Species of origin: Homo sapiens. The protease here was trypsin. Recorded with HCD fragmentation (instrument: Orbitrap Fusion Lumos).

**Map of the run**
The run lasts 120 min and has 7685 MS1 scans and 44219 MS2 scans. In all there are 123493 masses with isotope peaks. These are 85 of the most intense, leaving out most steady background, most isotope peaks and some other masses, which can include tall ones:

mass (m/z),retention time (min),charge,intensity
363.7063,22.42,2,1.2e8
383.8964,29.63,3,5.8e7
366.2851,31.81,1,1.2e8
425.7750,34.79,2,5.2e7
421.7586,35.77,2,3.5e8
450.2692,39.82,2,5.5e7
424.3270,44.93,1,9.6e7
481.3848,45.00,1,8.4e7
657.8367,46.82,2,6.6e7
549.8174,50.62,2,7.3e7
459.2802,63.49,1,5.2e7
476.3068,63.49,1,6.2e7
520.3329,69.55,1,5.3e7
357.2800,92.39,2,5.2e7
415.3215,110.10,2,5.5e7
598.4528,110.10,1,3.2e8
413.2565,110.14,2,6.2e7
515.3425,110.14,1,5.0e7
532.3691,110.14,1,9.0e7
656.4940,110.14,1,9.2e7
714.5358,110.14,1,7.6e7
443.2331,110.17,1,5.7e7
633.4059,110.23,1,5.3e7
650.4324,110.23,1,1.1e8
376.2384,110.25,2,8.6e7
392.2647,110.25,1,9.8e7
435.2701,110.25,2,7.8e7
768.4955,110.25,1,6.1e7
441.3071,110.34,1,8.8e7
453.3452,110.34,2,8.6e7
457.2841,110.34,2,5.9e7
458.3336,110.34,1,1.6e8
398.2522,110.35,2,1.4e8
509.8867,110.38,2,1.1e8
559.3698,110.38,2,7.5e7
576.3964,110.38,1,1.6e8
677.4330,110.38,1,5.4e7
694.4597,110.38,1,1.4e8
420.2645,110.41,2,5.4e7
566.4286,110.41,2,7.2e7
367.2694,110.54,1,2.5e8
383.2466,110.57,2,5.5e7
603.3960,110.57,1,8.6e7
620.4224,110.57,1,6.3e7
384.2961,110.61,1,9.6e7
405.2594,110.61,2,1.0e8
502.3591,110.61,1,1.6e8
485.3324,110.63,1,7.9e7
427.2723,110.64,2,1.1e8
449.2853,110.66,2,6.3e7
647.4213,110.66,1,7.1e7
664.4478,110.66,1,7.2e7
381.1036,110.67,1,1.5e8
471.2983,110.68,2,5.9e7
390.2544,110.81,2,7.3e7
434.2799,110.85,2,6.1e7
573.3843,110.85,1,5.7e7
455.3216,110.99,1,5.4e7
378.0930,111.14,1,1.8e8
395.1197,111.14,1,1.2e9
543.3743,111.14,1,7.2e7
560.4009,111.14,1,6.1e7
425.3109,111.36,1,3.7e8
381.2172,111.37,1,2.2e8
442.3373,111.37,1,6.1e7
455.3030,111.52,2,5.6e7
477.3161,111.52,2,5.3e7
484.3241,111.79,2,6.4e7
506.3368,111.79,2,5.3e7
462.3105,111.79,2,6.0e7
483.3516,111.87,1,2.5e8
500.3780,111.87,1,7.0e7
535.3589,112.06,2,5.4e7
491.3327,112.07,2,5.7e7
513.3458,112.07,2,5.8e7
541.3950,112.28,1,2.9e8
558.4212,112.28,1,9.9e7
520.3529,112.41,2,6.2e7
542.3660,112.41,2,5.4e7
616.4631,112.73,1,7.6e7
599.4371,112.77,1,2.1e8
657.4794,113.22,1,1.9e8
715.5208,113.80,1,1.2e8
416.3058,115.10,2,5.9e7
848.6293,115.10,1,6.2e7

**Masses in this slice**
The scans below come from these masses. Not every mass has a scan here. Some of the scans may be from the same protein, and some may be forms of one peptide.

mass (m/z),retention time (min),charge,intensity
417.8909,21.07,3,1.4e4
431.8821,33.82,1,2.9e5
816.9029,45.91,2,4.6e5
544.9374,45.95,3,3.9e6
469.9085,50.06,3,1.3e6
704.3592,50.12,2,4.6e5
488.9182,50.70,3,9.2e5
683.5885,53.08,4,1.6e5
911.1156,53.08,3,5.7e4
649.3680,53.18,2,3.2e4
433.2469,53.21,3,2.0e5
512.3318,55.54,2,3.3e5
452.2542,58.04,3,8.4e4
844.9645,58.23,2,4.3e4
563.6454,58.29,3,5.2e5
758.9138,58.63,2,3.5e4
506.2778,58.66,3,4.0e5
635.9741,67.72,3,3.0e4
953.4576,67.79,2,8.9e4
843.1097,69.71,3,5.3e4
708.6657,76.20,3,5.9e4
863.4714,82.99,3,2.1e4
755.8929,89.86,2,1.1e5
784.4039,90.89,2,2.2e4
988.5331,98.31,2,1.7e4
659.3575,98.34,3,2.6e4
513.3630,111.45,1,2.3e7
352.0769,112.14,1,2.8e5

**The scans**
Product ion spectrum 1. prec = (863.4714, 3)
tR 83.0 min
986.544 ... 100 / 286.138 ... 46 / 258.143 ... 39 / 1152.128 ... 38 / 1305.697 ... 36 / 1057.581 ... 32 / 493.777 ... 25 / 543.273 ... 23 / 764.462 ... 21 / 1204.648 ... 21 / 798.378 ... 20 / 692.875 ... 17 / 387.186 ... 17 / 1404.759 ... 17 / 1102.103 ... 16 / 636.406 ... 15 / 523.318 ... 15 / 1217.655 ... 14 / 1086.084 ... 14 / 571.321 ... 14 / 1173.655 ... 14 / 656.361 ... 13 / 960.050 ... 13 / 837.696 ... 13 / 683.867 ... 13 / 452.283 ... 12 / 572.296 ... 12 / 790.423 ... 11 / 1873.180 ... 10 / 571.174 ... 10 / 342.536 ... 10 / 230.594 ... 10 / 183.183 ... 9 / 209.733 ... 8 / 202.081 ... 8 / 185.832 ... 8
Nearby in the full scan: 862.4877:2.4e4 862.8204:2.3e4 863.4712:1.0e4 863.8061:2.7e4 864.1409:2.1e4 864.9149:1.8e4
Fragment matches: y_7 at 790.423 | y_9 +PV at 986.544 | y_9^2 at 493.777 | y_10 +A at 1057.581 | y_11 +F at 1204.648 | y_12 +T at 1305.697 | y_13 +V at 1404.759 | y_22^2 at 1152.128 | b_2 +(+57.02)-VE at 286.138 | b_3 +T at 387.186 | b_5 +GV at 543.273 | b_6 +L at 656.361 | b_13^2 at 692.875 | b_13-18^2 at 683.867 | a_2 at 258.143
Best candidate: (+57.02)-VETGVLKP(+15.99)GMVVTFAPVNVTTEVK
ID confidence: 20%
Also possible: (+57.02)-VETGVLKPGM(+15.99)VVTFAPVNVTTEVK (confidence 15%); none of these (confidence 65%)
The site of the modification is ambiguous.
From: Elongation factor 1-alpha 1 (EEF1A1, P68104) (or a close relative), if the peptide is right

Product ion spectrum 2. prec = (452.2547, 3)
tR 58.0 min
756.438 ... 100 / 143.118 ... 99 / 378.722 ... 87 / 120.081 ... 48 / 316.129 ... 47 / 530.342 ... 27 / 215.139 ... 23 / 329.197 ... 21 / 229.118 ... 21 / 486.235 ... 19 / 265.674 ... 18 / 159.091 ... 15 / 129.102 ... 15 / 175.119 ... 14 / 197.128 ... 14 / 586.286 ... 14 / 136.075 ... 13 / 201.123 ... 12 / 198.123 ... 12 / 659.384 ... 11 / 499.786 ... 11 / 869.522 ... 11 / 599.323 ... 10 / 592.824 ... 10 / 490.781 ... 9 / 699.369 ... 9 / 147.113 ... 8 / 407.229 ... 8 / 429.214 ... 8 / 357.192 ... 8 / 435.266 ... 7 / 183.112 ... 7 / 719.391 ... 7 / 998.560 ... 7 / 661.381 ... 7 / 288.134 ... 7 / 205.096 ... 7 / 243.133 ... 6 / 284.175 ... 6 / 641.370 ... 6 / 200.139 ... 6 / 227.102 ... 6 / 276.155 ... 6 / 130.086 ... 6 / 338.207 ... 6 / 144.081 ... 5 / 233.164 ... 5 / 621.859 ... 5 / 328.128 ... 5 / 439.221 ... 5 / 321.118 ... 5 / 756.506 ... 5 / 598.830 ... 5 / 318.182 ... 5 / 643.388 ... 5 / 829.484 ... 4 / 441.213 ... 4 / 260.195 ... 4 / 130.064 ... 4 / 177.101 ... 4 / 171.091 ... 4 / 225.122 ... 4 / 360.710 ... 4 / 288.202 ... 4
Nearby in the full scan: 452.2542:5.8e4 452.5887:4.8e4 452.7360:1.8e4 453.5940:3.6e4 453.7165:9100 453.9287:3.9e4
Fragment matches: y_1 +R at 175.119 | y_5 at 530.342 | y_5^2 at 265.674 | y_6 +E at 659.384 | y_7 +P at 756.438 | y_7^2 at 378.722 | y_8 +I at 869.522 | y_8^2 at 435.266 | y_9 +E at 998.560 | y_9^2 at 499.786 | y_10^2 +W at 592.824 | b_2 +(+57.02)-IW at 357.192 | b_3 +E at 486.235 | b_4 +I at 599.323 | y_3-17^2 at 200.139 | y_6-18 at 641.370 | y_9-18^2 at 490.781 | a_1 at 143.118 | a_2 at 329.197 | internal EI-28 at 215.139 | internal EI-18 at 225.122 | internal PE at 227.102 | internal EI at 243.133 | internal WE-28 at 288.134 | internal WE at 316.129 | internal WEI at 429.214 | imm W at 159.091
Best candidate: (+57.02)-IWEIPEGGLKR
ID confidence: 85%
Also possible: none of these (confidence 15%)
From: Coronin-2B (CORO2B, Q9UQ03)

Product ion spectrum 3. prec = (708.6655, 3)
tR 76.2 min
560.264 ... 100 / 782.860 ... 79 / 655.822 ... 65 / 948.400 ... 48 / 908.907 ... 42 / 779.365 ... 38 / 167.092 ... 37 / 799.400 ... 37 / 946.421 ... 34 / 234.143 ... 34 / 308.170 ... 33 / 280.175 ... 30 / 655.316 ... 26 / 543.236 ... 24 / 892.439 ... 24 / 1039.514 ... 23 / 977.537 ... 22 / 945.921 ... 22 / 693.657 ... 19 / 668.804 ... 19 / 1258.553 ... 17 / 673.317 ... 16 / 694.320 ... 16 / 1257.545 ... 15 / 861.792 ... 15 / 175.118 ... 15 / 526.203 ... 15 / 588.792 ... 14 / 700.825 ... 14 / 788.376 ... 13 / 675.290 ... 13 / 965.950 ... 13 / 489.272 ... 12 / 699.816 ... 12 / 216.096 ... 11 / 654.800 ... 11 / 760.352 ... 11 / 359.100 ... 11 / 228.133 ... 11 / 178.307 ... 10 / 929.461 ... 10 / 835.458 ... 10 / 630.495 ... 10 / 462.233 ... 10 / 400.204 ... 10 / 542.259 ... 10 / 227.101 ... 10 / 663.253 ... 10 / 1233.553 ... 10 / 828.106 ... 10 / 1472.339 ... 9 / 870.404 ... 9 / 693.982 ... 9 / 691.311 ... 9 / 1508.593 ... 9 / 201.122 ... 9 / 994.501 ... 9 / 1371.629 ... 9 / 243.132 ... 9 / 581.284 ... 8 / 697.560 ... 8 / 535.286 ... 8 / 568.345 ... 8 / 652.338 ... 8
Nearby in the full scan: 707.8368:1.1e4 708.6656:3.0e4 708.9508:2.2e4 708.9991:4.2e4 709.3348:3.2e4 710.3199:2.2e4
Fragment matches: y_2 +SK at 234.143 | y_5 +PND at 560.264 | y_6 +D at 675.290 | y_7 +I at 788.376 | y_8 +C(+57.02) at 948.400 | y_9^2 +H at 543.236 | y_15^2 at 908.907 | b_2 +H(+57.02)L at 308.170 | b_6 at 779.365 | b_8 +LF at 1039.514 | b_9^2 +H at 588.792 | b_10^2 +C(+57.02) at 668.804 | b_12^2 +ID at 782.860 | b_15^2 +PND at 945.921 | y_5-18 at 542.259 | a_1 at 167.092 | a_2 at 280.175 | internal LN at 228.133 | internal EI at 243.132 | internal HC(+57.02)ID at 526.203 | b_15^2 M+1 at 946.421
Best candidate: H(+57.02)LNEIDLFHC(+57.02)IDPNDSK
ID confidence: 60%
Also possible: (+57.02)-HLNEIDLFHC(+57.02)IDPNDSK (confidence 5%); none of these (confidence 35%)
The site of the modification is ambiguous.
From: Prostaglandin E synthase 3 (PTGES3, Q15185), if the peptide is right

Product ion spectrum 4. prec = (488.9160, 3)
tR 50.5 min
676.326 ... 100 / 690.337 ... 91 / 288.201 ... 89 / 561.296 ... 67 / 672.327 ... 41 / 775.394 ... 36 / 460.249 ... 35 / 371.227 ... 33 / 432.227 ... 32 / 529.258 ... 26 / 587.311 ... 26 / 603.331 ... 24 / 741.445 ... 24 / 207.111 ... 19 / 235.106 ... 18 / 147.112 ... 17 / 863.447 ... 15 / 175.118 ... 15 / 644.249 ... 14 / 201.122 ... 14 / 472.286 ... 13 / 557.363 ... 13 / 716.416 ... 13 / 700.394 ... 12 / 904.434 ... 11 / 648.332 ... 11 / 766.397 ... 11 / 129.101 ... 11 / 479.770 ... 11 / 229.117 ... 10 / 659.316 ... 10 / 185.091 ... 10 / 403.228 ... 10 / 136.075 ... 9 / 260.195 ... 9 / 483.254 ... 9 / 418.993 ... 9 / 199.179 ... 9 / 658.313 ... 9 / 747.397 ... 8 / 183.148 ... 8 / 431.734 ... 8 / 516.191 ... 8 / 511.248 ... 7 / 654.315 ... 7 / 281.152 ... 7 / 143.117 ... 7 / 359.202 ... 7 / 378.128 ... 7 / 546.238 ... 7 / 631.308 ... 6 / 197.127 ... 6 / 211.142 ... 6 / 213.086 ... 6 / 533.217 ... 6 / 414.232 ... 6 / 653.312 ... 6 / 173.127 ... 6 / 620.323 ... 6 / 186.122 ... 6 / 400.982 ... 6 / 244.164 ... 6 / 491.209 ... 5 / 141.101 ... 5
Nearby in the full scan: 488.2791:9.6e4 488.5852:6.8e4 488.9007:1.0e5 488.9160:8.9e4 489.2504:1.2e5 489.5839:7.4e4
Fragment matches: y_1 +R at 175.118 | y_2 +I at 288.201 | y_3 +D at 403.228 | y_4 +G at 460.249 | y_5 +T at 561.296 | y_5^2 at 281.152 | y_6 +E at 690.337 | b_1 +(+57.02)-K at 186.122 | b_3 +LD at 414.232 | b_4 +D at 529.258 | b_5 +F at 676.326 | b_6 +V at 775.394 | b_7 +E at 904.434 | y_6-18 at 672.327 | y_11-18^2 at 631.308 | b_2-18^2 at 141.101 | b_4-18 at 511.248 | b_5-18 at 658.313 | a_5 at 648.332 | a_6 at 747.397 | internal LD-28 at 201.122 | internal LD at 229.117 | internal DDF at 378.128 | internal LDDF at 491.209
Best candidate: (+57.02)-KLDDFVETGDIR
ID confidence: 65%
Also possible: K(+57.02)LDDFVETGDIR (confidence 15%); KLD(+57.02)DFVETGDIR (confidence 5%); none of these (confidence 15%)
The site of the modification is ambiguous.
From: Lysosome membrane protein 2 (SCARB2, Q14108)

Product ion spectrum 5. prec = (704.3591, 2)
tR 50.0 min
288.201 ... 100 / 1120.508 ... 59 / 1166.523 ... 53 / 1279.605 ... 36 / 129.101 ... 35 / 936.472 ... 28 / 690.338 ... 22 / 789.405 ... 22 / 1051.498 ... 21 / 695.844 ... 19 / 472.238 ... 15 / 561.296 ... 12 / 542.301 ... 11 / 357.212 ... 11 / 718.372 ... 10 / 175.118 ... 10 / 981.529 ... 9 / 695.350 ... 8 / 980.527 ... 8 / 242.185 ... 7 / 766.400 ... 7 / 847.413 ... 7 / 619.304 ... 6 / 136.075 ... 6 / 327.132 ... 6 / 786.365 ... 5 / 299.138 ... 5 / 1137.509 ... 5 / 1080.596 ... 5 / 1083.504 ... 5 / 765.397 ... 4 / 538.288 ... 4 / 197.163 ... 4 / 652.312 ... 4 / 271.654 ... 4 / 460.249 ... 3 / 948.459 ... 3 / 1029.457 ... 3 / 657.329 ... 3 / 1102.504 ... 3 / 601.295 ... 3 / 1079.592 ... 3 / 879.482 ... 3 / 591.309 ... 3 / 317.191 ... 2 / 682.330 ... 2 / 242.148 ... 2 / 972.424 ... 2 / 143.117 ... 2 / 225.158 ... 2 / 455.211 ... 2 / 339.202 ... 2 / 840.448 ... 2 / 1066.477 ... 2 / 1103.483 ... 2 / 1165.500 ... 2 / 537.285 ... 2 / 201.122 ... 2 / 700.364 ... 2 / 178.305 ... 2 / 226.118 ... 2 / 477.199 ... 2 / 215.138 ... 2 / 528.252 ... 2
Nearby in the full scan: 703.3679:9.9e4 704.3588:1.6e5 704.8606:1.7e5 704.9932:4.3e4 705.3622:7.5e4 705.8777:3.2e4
Fragment matches: y_1 +R at 175.118 | y_2 +I at 288.201 | y_4 +GD at 460.249 | y_5 +T at 561.296 | y_6 +E at 690.338 | y_7 +V at 789.405 | y_8 +F at 936.472 | y_9 +D at 1051.498 | y_10 +D at 1166.523 | y_11 +L at 1279.605 | b_2 +KL at 242.185 | b_3 +D at 357.212 | b_4 +D at 472.238 | b_5 +F at 619.304 | b_6 +V at 718.372 | b_7 +E at 847.413 | b_8 +T at 948.459 | b_10 +GD at 1120.508 | b_2-17 at 225.158 | b_3-18 at 339.202 | b_4-17 at 455.211 | b_5-18 at 601.295 | b_6-18 at 700.364 | b_10-18 at 1102.504 | b_10-17 at 1103.483 | a_5 at 591.309 | precursor-18^2 at 695.350 | precursor-17^2 at 695.844
Best candidate: KLDDFVETGDIR
ID confidence: 99%
From: Lysosome membrane protein 2 (SCARB2, Q14108)

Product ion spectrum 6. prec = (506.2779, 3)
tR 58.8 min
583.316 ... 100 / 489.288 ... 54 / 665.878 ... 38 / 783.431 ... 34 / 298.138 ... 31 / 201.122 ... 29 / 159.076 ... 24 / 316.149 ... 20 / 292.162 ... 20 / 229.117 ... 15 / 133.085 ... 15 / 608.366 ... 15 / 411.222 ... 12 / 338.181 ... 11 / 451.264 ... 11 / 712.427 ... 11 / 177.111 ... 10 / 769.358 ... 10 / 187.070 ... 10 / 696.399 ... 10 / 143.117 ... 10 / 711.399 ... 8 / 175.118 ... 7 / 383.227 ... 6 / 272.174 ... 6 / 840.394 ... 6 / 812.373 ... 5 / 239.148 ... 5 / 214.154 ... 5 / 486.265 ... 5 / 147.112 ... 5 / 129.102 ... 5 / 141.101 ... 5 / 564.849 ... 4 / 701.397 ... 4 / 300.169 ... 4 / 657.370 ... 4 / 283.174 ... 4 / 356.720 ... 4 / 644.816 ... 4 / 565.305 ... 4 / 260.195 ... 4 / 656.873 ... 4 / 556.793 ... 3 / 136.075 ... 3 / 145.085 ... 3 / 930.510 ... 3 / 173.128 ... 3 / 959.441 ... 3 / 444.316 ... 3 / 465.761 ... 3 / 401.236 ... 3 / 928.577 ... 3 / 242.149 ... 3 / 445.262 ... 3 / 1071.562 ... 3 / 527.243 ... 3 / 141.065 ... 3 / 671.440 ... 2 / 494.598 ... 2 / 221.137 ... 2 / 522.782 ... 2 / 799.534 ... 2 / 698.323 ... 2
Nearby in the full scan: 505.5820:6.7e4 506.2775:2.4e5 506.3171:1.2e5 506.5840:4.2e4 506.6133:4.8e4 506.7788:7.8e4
Fragment matches: y_1 +K at 147.112 | y_2 +L at 260.195 | y_4 +AL at 444.316 | y_6 +QV at 671.440 | y_7 +K at 799.534 | y_8 +E at 928.577 | y_10^2 +SI at 564.849 | y_11^2 +S at 608.366 | y_12^2 +D at 665.878 | y_13^2 +A at 701.397 | b_2 +DA at 187.070 | y_1-18 at 129.102 | y_12-18^2 at 656.873 | y_12-17^2 at 657.370 | a_2 at 159.076
Best candidate: DADSSIEKQVALLK
ID confidence: 99%
From: Protachykinin-1 (TAC1, P20366)

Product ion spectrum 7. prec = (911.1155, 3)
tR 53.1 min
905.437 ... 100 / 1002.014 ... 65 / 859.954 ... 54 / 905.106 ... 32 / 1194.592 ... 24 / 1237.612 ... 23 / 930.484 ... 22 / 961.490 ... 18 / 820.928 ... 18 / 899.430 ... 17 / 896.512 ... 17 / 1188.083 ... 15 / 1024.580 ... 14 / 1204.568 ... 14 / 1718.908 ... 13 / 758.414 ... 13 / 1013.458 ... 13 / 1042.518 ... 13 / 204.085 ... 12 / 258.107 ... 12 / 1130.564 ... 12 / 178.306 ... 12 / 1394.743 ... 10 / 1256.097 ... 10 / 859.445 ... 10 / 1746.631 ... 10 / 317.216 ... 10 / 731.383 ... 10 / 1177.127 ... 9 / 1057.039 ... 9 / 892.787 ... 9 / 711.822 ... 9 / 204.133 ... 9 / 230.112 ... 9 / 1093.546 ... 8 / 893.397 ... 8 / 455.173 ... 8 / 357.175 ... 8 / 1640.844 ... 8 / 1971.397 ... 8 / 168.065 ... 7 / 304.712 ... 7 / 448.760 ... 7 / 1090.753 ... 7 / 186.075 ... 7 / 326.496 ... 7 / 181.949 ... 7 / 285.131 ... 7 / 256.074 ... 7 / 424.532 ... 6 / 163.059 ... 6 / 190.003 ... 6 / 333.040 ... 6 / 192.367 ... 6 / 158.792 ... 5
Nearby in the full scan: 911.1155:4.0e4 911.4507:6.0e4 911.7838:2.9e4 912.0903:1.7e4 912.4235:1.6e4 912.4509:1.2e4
Fragment matches: y_2 +GK at 204.133 | y_3 +L at 317.216 | y_7 at 731.383 | y_9 +GA at 859.445 | y_10 +A at 930.484 | y_11 +Y at 1093.546 | y_12 +T at 1194.592 | y_16 at 1640.844 | y_16^2 at 820.928 | y_19^2 +PQH at 1002.014 | y_21^2 +EQ at 1130.564 | y_22^2 +D at 1188.083 | y_23^2 +V at 1237.612 | b_2 +QE at 258.107 | b_3 +V at 357.175 | y_20-18^2 at 1057.039 | b_4-17 at 455.173 | a_2 at 230.112 | precursor-18^3 at 905.106 | precursor-17^3 at 905.437
Best candidate: QEVDEQPQHPLHVTYAGAAVDELGK
ID confidence: 99%
From: Phosphatidylethanolamine-binding protein 1 (PEBP1, P30086)

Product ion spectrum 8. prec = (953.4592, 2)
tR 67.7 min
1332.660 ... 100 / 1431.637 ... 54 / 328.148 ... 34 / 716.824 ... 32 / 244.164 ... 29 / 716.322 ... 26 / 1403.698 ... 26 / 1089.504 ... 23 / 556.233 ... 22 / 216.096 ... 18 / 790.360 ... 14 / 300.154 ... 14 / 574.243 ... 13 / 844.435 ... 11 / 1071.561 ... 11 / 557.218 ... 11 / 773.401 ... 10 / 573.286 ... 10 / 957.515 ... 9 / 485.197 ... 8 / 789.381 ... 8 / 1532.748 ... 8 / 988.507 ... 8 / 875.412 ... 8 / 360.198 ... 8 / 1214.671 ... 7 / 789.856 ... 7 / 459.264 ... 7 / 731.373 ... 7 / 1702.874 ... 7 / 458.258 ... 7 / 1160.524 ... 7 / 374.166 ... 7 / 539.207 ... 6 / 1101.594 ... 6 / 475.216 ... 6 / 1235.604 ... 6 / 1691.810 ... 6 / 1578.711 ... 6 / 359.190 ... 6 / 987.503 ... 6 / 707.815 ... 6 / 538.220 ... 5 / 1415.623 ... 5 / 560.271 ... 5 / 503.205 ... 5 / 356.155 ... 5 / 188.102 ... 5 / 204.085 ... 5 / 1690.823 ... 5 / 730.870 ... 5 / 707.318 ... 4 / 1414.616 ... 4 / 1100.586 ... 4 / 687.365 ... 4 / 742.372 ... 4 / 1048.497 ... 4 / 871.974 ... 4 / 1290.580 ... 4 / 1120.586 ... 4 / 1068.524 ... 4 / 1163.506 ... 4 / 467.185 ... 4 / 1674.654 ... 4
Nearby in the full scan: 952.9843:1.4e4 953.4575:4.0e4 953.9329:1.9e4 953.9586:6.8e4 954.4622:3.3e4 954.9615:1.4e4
Fragment matches: y_2 +PK at 244.164 | y_3 +D at 359.190 | y_4 +V at 458.258 | y_5 +D at 573.286 | y_7 +TV at 773.401 | y_8 +A at 844.435 | y_9 +L at 957.515 | y_10 +Y at 1120.586 | y_11 +D at 1235.604 | y_12 +P at 1332.660 | y_13 +A at 1403.698 | y_14 +E at 1532.748 | y_16 +GT at 1690.823 | b_2 +NT at 216.096 | b_4 +GT at 374.166 | b_5 +E at 503.205 | b_6 +A at 574.243 | b_4-18 at 356.155 | b_5-18 at 485.197 | b_6-18 at 556.233 | b_6-17 at 557.218 | b_14-17 at 1431.637 | a_2 at 188.102 | internal PDYLA at 560.271
Best candidate: NTGTEAPDYLATVDVDPK
ID confidence: 99%
From: Methanethiol oxidase (SELENBP1, Q13228)

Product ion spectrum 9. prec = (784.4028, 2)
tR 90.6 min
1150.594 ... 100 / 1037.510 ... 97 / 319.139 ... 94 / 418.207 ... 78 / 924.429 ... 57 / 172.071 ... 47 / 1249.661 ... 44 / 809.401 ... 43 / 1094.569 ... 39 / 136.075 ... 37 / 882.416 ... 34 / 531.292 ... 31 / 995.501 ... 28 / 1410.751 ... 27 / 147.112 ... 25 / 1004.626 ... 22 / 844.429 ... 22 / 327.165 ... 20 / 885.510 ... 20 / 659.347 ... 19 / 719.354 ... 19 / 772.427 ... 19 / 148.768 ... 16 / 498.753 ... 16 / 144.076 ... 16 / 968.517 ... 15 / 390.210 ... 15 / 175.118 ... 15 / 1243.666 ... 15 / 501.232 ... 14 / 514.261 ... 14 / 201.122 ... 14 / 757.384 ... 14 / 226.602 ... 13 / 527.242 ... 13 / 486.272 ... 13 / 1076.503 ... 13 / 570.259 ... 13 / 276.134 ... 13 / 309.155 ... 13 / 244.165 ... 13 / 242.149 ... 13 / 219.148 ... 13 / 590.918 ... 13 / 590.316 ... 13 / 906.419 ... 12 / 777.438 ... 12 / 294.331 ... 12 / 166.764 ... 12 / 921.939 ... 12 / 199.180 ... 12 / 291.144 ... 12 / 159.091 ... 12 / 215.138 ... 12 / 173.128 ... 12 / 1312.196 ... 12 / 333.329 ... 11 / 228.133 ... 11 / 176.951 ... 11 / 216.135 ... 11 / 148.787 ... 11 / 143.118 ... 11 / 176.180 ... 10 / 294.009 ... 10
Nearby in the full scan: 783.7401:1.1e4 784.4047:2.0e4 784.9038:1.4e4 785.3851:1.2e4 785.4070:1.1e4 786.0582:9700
Fragment matches: y_1 +K at 147.112 | y_7 at 809.401 | y_8 +D at 924.429 | y_9 +L at 1037.510 | y_10 +L at 1150.594 | y_11 +V at 1249.661 | b_2 +(+57.02)-GG at 172.071 | b_3 +F at 319.139 | b_4 +V at 418.207 | b_5 +L at 531.292 | y_8-18 at 906.419 | a_2 at 144.076 | a_3 at 291.144 | a_4 at 390.210
Best candidate: (+57.02)-GGFVLLDGETFEVK
ID confidence: 70%
Also possible: none of these (confidence 30%)
From: Methanethiol oxidase (SELENBP1, Q13228), if the peptide is right

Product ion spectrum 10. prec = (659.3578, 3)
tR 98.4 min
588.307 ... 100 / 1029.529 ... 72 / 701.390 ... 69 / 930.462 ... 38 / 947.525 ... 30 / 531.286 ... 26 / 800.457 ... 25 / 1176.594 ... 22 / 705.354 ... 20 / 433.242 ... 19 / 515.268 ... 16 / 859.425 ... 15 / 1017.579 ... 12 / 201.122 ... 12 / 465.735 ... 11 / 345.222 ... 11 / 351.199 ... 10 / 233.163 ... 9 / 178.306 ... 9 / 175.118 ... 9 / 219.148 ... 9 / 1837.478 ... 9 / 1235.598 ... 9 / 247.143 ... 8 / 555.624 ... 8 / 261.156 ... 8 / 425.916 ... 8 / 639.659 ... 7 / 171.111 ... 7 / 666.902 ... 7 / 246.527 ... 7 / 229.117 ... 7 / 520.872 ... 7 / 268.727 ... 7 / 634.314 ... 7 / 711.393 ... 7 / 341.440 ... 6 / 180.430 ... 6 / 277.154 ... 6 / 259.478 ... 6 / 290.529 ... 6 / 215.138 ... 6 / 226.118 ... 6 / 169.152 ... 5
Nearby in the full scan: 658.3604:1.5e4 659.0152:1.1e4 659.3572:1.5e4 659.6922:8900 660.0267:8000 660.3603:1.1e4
Fragment matches: y_1 +R at 175.118 | y_3 +GL at 345.222 | y_5 +GE at 531.286 | y_6 +G at 588.307 | y_7 +L at 701.390 | y_7^2 at 351.199 | y_8 +V at 800.457 | y_9 +F at 947.525 | b_1 +(+57.02)-L at 171.111 | b_6 at 634.314 | b_7 +A at 705.354 | b_9 +PG at 859.425 | b_10 +A at 930.462 | b_11 +V at 1029.529 | b_12 +F at 1176.594 | internal VF-28 at 219.148 | internal APG at 226.118 | internal VF at 247.143
Best candidate: (+57.02)-LPGPPDAPGAVFVLGGEGLR
ID confidence: 85%
Also possible: none of these (confidence 15%)
From: Chronophin (PDXP, Q96GD0)

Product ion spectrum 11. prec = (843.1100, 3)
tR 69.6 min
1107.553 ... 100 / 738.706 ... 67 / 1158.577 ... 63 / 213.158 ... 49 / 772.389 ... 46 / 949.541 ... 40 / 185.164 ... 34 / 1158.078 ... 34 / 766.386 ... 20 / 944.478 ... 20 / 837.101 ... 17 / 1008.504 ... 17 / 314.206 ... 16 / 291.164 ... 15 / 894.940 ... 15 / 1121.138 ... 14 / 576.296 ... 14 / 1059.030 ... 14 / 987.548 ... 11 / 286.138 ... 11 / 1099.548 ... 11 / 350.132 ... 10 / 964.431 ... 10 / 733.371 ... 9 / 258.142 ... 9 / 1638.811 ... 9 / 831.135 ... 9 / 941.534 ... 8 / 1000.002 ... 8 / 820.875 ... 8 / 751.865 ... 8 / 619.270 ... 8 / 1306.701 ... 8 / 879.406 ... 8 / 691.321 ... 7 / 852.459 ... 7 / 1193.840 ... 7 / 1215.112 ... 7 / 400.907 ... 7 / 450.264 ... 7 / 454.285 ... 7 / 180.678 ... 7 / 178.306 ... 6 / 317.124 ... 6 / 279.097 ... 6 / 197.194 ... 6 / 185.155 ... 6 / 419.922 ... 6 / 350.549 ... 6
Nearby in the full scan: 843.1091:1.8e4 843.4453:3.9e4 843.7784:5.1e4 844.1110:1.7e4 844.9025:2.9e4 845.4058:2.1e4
Fragment matches: y_3 +SGK at 291.164 | y_6 +GLD at 576.296 | y_7 +D at 691.321 | y_9 +SW at 964.431 | y_16^2 at 894.940 | y_17^2 +V at 944.478 | y_18^2 +Q at 1008.504 | y_19^2 +T at 1059.030 | y_20^2 +P at 1107.553 | y_20^3 at 738.706 | y_21^2 +T at 1158.078 | y_21^3 at 772.389 | b_2 +VL at 213.158 | b_3 +T at 314.206 | a_2 at 185.164 | precursor-18^3 at 837.101 | internal PTS at 286.138 | y_21^2 M+1 at 1158.577
Best candidate: VLTPTQVK(+27.99)NRPTSISWDGLDSGK
ID confidence: 30%
Also possible: none of these (confidence 70%)
From: Phosphatidylethanolamine-binding protein 1 (PEBP1, P30086), if the peptide is right

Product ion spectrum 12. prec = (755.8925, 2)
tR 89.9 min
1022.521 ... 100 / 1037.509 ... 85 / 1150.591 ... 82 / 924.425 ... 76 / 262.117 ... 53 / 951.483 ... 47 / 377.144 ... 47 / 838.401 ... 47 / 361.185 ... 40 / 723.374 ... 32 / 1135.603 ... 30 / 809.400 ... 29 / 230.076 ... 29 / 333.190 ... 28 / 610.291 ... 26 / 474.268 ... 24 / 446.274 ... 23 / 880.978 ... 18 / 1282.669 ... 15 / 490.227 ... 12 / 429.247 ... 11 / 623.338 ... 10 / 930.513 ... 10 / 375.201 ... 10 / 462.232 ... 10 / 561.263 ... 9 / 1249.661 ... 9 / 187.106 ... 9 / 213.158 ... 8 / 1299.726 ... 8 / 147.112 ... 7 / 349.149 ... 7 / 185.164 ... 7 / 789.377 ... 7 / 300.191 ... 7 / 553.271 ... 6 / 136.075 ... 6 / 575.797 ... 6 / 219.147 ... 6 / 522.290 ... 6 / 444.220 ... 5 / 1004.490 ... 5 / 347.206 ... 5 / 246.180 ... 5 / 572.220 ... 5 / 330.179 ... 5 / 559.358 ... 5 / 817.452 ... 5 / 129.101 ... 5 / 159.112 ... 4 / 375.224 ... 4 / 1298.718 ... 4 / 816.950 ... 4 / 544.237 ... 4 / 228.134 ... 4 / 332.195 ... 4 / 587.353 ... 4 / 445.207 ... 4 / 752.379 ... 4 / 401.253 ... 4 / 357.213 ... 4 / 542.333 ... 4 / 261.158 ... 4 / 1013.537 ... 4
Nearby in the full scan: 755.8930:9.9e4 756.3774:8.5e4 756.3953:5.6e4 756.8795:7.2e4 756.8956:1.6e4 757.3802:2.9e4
Fragment matches: y_1 +K at 147.112 | y_2 +V at 246.180 | y_3 +E at 375.224 | y_4 +F at 522.290 | y_5 +T at 623.338 | y_6 +E at 752.379 | y_7 +G at 809.400 | y_8 +D at 924.425 | y_9 +L at 1037.509 | y_10 +L at 1150.591 | y_10^2 at 575.797 | y_11 +V at 1249.661 | b_3 +GGF at 262.117 | b_4 +V at 361.185 | b_5 +L at 474.268 | b_6 +L at 587.353 | y_1-18 at 129.101 | y_3-18 at 357.213 | a_4 at 333.190 | a_5 at 446.274 | a_6 at 559.358 | internal VL-28 at 185.164 | internal VL at 213.158
Best candidate: GGFVLLDGETFEVK
ID confidence: 99%
From: Methanethiol oxidase (SELENBP1, Q13228)

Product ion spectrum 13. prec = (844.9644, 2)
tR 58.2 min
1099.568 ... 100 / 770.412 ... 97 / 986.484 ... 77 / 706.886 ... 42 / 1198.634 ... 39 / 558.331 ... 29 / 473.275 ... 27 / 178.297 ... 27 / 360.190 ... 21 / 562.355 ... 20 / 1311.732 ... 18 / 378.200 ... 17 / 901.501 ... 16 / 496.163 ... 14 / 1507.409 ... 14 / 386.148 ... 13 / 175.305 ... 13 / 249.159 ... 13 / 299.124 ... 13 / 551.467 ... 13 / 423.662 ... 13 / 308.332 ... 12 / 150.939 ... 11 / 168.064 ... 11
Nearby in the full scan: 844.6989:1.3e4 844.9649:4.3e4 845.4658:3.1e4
Fragment matches: y_5 at 558.331 | y_7 +PD at 770.412 | y_9 +TD at 986.484 | y_10 +L at 1099.568 | y_11 +V at 1198.634 | y_13^2 +TL at 706.886 | b_3 +LYT at 378.200 | b_3-18 at 360.190 | b_4-18 at 473.275 | b_8-18 at 901.501 | a_2 at 249.159
Best candidate: LYTLVLTDPDAPSRK
ID confidence: 99%
From: Phosphatidylethanolamine-binding protein 1 (PEBP1, P30086)

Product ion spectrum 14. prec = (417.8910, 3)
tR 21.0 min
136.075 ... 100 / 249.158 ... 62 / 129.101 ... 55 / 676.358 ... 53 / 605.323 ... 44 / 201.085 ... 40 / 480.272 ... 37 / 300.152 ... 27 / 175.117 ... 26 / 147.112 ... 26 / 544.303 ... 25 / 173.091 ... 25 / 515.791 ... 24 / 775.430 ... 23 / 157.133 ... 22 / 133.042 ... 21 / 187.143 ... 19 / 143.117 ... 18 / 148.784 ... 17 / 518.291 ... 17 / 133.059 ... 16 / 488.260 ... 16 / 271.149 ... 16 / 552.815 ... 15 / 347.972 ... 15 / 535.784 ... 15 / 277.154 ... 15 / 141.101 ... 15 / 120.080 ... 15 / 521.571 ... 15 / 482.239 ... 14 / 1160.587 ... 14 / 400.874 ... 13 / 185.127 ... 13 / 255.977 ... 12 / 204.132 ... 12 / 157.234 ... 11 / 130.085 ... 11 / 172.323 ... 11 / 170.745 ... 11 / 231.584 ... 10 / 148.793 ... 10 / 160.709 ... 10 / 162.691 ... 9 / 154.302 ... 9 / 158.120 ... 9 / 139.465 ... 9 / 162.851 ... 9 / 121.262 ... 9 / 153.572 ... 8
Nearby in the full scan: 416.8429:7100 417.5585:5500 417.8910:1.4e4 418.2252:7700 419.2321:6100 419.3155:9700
Fragment matches: y_1 +K at 147.112 | y_4 +GE(+57.02)K at 518.291 | y_5 +S at 605.323 | y_6 +A at 676.358 | y_7 +V at 775.430 | y_9^2 +AE at 488.260 | b_2 +YL at 277.154 | y_1-18 at 129.101 | y_1-17 at 130.085 | a_2 at 249.158 | internal AEV at 300.152 | imm Y at 136.075
Best candidate: YLAEVASGE(+57.02)KK
ID confidence: 35%
Also possible: YLAEVASGEK(+57.02)K (confidence 35%); none of these (confidence 30%)
The site of the modification is ambiguous.
From: 14-3-3 protein eta (YWHAH, Q04917), if the peptide is right

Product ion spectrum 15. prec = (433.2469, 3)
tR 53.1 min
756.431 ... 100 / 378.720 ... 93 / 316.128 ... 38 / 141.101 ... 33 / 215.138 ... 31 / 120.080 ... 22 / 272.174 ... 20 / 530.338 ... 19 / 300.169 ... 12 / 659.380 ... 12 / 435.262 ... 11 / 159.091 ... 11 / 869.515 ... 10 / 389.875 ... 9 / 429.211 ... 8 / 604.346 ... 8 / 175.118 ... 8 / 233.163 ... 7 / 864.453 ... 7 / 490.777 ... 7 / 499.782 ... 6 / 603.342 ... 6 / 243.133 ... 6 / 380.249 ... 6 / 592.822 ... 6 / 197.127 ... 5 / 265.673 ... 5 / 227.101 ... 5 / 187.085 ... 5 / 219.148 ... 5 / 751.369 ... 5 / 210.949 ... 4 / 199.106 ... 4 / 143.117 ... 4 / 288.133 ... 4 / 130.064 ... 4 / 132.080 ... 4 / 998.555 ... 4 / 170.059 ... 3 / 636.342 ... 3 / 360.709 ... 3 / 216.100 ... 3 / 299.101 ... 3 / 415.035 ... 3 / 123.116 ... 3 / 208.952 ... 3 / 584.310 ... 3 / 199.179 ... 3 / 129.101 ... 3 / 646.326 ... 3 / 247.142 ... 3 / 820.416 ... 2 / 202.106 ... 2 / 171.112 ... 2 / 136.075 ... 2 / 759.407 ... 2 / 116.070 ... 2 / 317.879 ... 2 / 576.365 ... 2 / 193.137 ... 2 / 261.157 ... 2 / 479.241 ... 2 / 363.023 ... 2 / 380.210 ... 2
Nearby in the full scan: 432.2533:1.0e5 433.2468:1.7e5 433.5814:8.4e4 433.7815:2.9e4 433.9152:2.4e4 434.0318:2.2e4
Compared with scan 2, the neutral mass is about 57.02 Da lighter. Shared peaks include scan 2's y_6, y_7, y_7^2, y_8, y_8^2, y_9, y_9^2 and y_10^2. Shifted by that mass: scan 2's b_2 to 300.169, b_3 to 429.211.
Fragment matches: y_1 +R at 175.118 | y_5 at 530.338 | y_5^2 at 265.673 | y_6 +E at 659.380 | y_7 +P at 756.431 | y_7^2 at 378.720 | y_8 +I at 869.515 | y_8^2 at 435.262 | y_9 +E at 998.555 | y_9^2 at 499.782 | y_10^2 +W at 592.822 | b_2 +IW at 300.169 | b_3 +E at 429.211 | y_9-18^2 at 490.777 | y_10-17^2 at 584.310 | a_2 at 272.174 | internal GL-28 at 143.117 | internal GL at 171.112 | internal PE-28 at 199.106 | internal EI-28 at 215.138 | internal PE at 227.101 | internal EI at 243.133 | internal WE-28 at 288.133 | internal WE at 316.128 | imm W at 159.091
Best candidate: IWEIPEGGLKR
ID confidence: 99%
From: Coronin-2B (CORO2B, Q9UQ03)

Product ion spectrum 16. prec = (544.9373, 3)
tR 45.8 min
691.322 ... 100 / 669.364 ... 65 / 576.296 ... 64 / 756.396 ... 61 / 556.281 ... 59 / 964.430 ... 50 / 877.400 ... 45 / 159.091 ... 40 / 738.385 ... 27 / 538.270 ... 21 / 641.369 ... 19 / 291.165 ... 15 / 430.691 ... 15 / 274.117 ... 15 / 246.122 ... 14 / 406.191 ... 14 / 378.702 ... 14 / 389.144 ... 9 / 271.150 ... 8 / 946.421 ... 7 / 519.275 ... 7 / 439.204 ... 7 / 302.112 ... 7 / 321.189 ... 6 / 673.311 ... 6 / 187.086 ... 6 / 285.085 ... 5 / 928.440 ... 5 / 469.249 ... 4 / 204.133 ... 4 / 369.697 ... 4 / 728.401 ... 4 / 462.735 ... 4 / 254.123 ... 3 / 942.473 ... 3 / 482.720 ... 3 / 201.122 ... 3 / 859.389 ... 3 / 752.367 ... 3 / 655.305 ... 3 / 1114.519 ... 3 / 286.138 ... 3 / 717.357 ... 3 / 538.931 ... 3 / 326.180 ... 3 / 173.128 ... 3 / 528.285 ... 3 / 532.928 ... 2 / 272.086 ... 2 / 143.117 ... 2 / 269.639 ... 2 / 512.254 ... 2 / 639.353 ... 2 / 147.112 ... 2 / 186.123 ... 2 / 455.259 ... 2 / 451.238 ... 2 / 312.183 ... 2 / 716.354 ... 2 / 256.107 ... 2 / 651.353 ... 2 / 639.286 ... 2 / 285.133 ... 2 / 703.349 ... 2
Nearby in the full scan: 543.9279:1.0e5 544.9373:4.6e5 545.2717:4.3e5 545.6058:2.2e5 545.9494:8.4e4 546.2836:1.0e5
Fragment matches: y_1 +K at 147.112 | y_2 +G at 204.133 | y_3 +S at 291.165 | y_4 +D at 406.191 | y_5 +L at 519.275 | y_6 +G at 576.296 | y_7 +D at 691.322 | y_8 +W at 877.400 | y_8^2 at 439.204 | y_9 +S at 964.430 | y_9^2 at 482.720 | b_2 +NR at 271.150 | b_4 +PT at 469.249 | b_5 +S at 556.281 | b_6 +I at 669.364 | b_7 +S at 756.396 | b_7^2 at 378.702 | b_8 +W at 942.473 | b_10 +DG at 1114.519 | y_2-18 at 186.123 | y_7-18 at 673.311 | y_8-18 at 859.389 | y_8-17^2 at 430.691 | y_9-18 at 946.421 | b_2-17 at 254.123 | b_4-18 at 451.238 | b_5-18 at 538.270 | b_5-18^2 at 269.639 | b_6-18 at 651.353 | b_6-18^2 at 326.180 | b_7-18 at 738.385 | b_7-18^2 at 369.697 | b_8-18^2 at 462.735 | a_5 at 528.285 | a_6 at 641.369 | a_7 at 728.401 | precursor-18^3 at 538.931 | internal SI-28 at 173.128 | internal SI at 201.122 | internal SW-28 at 246.122 | internal SW-18 at 256.107 | internal SW at 274.117 | internal PTS at 286.138 | internal WD at 302.112 | internal SWD at 389.144 | imm W at 159.091
Best candidate: NRPTSISWDGLDSGK
ID confidence: 99%
From: Phosphatidylethanolamine-binding protein 1 (PEBP1, P30086)

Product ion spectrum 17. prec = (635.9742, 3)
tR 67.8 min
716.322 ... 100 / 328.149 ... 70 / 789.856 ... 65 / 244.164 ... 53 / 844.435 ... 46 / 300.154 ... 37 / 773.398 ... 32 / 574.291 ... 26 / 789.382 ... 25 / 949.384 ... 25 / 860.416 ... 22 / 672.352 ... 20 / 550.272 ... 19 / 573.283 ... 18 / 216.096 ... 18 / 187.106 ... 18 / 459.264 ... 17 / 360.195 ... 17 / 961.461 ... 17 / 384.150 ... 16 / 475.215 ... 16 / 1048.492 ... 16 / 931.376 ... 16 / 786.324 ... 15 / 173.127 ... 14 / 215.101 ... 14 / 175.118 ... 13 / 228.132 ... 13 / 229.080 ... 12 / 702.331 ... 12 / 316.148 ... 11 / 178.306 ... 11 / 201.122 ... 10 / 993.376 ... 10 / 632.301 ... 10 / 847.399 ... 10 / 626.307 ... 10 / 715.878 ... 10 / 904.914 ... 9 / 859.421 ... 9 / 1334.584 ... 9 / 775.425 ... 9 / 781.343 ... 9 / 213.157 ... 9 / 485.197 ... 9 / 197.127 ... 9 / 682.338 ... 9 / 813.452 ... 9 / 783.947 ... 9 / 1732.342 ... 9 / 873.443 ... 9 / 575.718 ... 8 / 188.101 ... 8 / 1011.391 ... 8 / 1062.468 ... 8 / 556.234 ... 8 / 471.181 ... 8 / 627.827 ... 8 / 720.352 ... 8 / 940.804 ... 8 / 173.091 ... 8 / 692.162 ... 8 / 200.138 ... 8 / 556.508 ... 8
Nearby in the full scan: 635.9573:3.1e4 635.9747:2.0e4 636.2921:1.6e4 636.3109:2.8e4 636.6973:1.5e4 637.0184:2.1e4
The same neutral mass as scan 8, in a different charge state and at about the same time. The peaks in common include scan 8's b_2, y_2, y_5, y_7 and y_8.
Fragment matches: y_2 +PK at 244.164 | y_5 +DVD at 573.283 | y_6 +V at 672.352 | y_7 +T at 773.398 | y_8 +A at 844.435 | b_2 +NT at 216.096 | b_8 at 786.324 | b_9 +Y at 949.384 | b_10 +L at 1062.468 | b_5-18 at 485.197 | b_6-18 at 556.234 | b_9-18 at 931.376 | a_2 at 188.101 | internal TVD at 316.148
Best candidate: NTGTEAPDYLATVDVDPK
ID confidence: 90%
From: Methanethiol oxidase (SELENBP1, Q13228)

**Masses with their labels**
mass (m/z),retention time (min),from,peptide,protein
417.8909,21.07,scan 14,YLAEVASGE(+57.02)KK (only a guess),"YWHAH, if the peptide is right"
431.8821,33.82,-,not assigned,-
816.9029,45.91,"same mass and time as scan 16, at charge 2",NRPTSISWDGLDSGK,PEBP1
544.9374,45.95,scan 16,NRPTSISWDGLDSGK,PEBP1
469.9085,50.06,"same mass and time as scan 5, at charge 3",KLDDFVETGDIR,SCARB2
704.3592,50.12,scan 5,KLDDFVETGDIR,SCARB2
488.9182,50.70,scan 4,(+57.02)-KLDDFVETGDIR (site uncertain),SCARB2
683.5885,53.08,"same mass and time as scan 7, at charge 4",QEVDEQPQHPLHVTYAGAAVDELGK,PEBP1
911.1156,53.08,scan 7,QEVDEQPQHPLHVTYAGAAVDELGK,PEBP1
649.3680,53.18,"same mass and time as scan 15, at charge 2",IWEIPEGGLKR,CORO2B
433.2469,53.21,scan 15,IWEIPEGGLKR,CORO2B
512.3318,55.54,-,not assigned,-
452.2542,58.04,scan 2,(+57.02)-IWEIPEGGLKR,CORO2B
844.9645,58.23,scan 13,LYTLVLTDPDAPSRK,PEBP1
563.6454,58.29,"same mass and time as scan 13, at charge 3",LYTLVLTDPDAPSRK,PEBP1
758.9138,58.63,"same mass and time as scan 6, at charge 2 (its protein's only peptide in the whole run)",DADSSIEKQVALLK,TAC1 (rests on one peptide)
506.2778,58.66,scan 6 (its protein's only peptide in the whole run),DADSSIEKQVALLK,TAC1 (rests on one peptide)
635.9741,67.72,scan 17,NTGTEAPDYLATVDVDPK,SELENBP1
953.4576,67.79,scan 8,NTGTEAPDYLATVDVDPK,SELENBP1
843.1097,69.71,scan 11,VLTPTQVK(+27.99)NRPTSISWDGLDSGK (only a guess),"PEBP1, if the peptide is right"
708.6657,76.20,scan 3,H(+57.02)LNEIDLFHC(+57.02)IDPNDSK (uncertain),"PTGES3, if the peptide is right"
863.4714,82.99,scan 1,(+57.02)-VETGVLKP(+15.99)GMVVTFAPVNVTTEVK (only a guess),"EEF1A1 (or a close relative), if the peptide is right"
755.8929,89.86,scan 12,GGFVLLDGETFEVK,SELENBP1
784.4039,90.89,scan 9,(+57.02)-GGFVLLDGETFEVK (uncertain),"SELENBP1, if the peptide is right"
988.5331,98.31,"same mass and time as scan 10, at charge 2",(+57.02)-LPGPPDAPGAVFVLGGEGLR,PDXP
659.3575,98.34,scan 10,(+57.02)-LPGPPDAPGAVFVLGGEGLR,PDXP
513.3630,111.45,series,"likely an ethoxylated polymer, in a series with steps of C2H4O",-
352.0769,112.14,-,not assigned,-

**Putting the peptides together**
- Scans 7, 13 and 16: 3 peptides of Phosphatidylethanolamine-binding protein 1 (PEBP1, P30086). These scans cover residues 15-39 and 48-77 of its 187 residues. Scan 11 may belong here too.
- Scans 8, 12 and 17: 2 peptides of Methanethiol oxidase (SELENBP1, Q13228). These scans cover residues 35-52 and 161-174 of its 472 residues. Scan 9 may belong here too.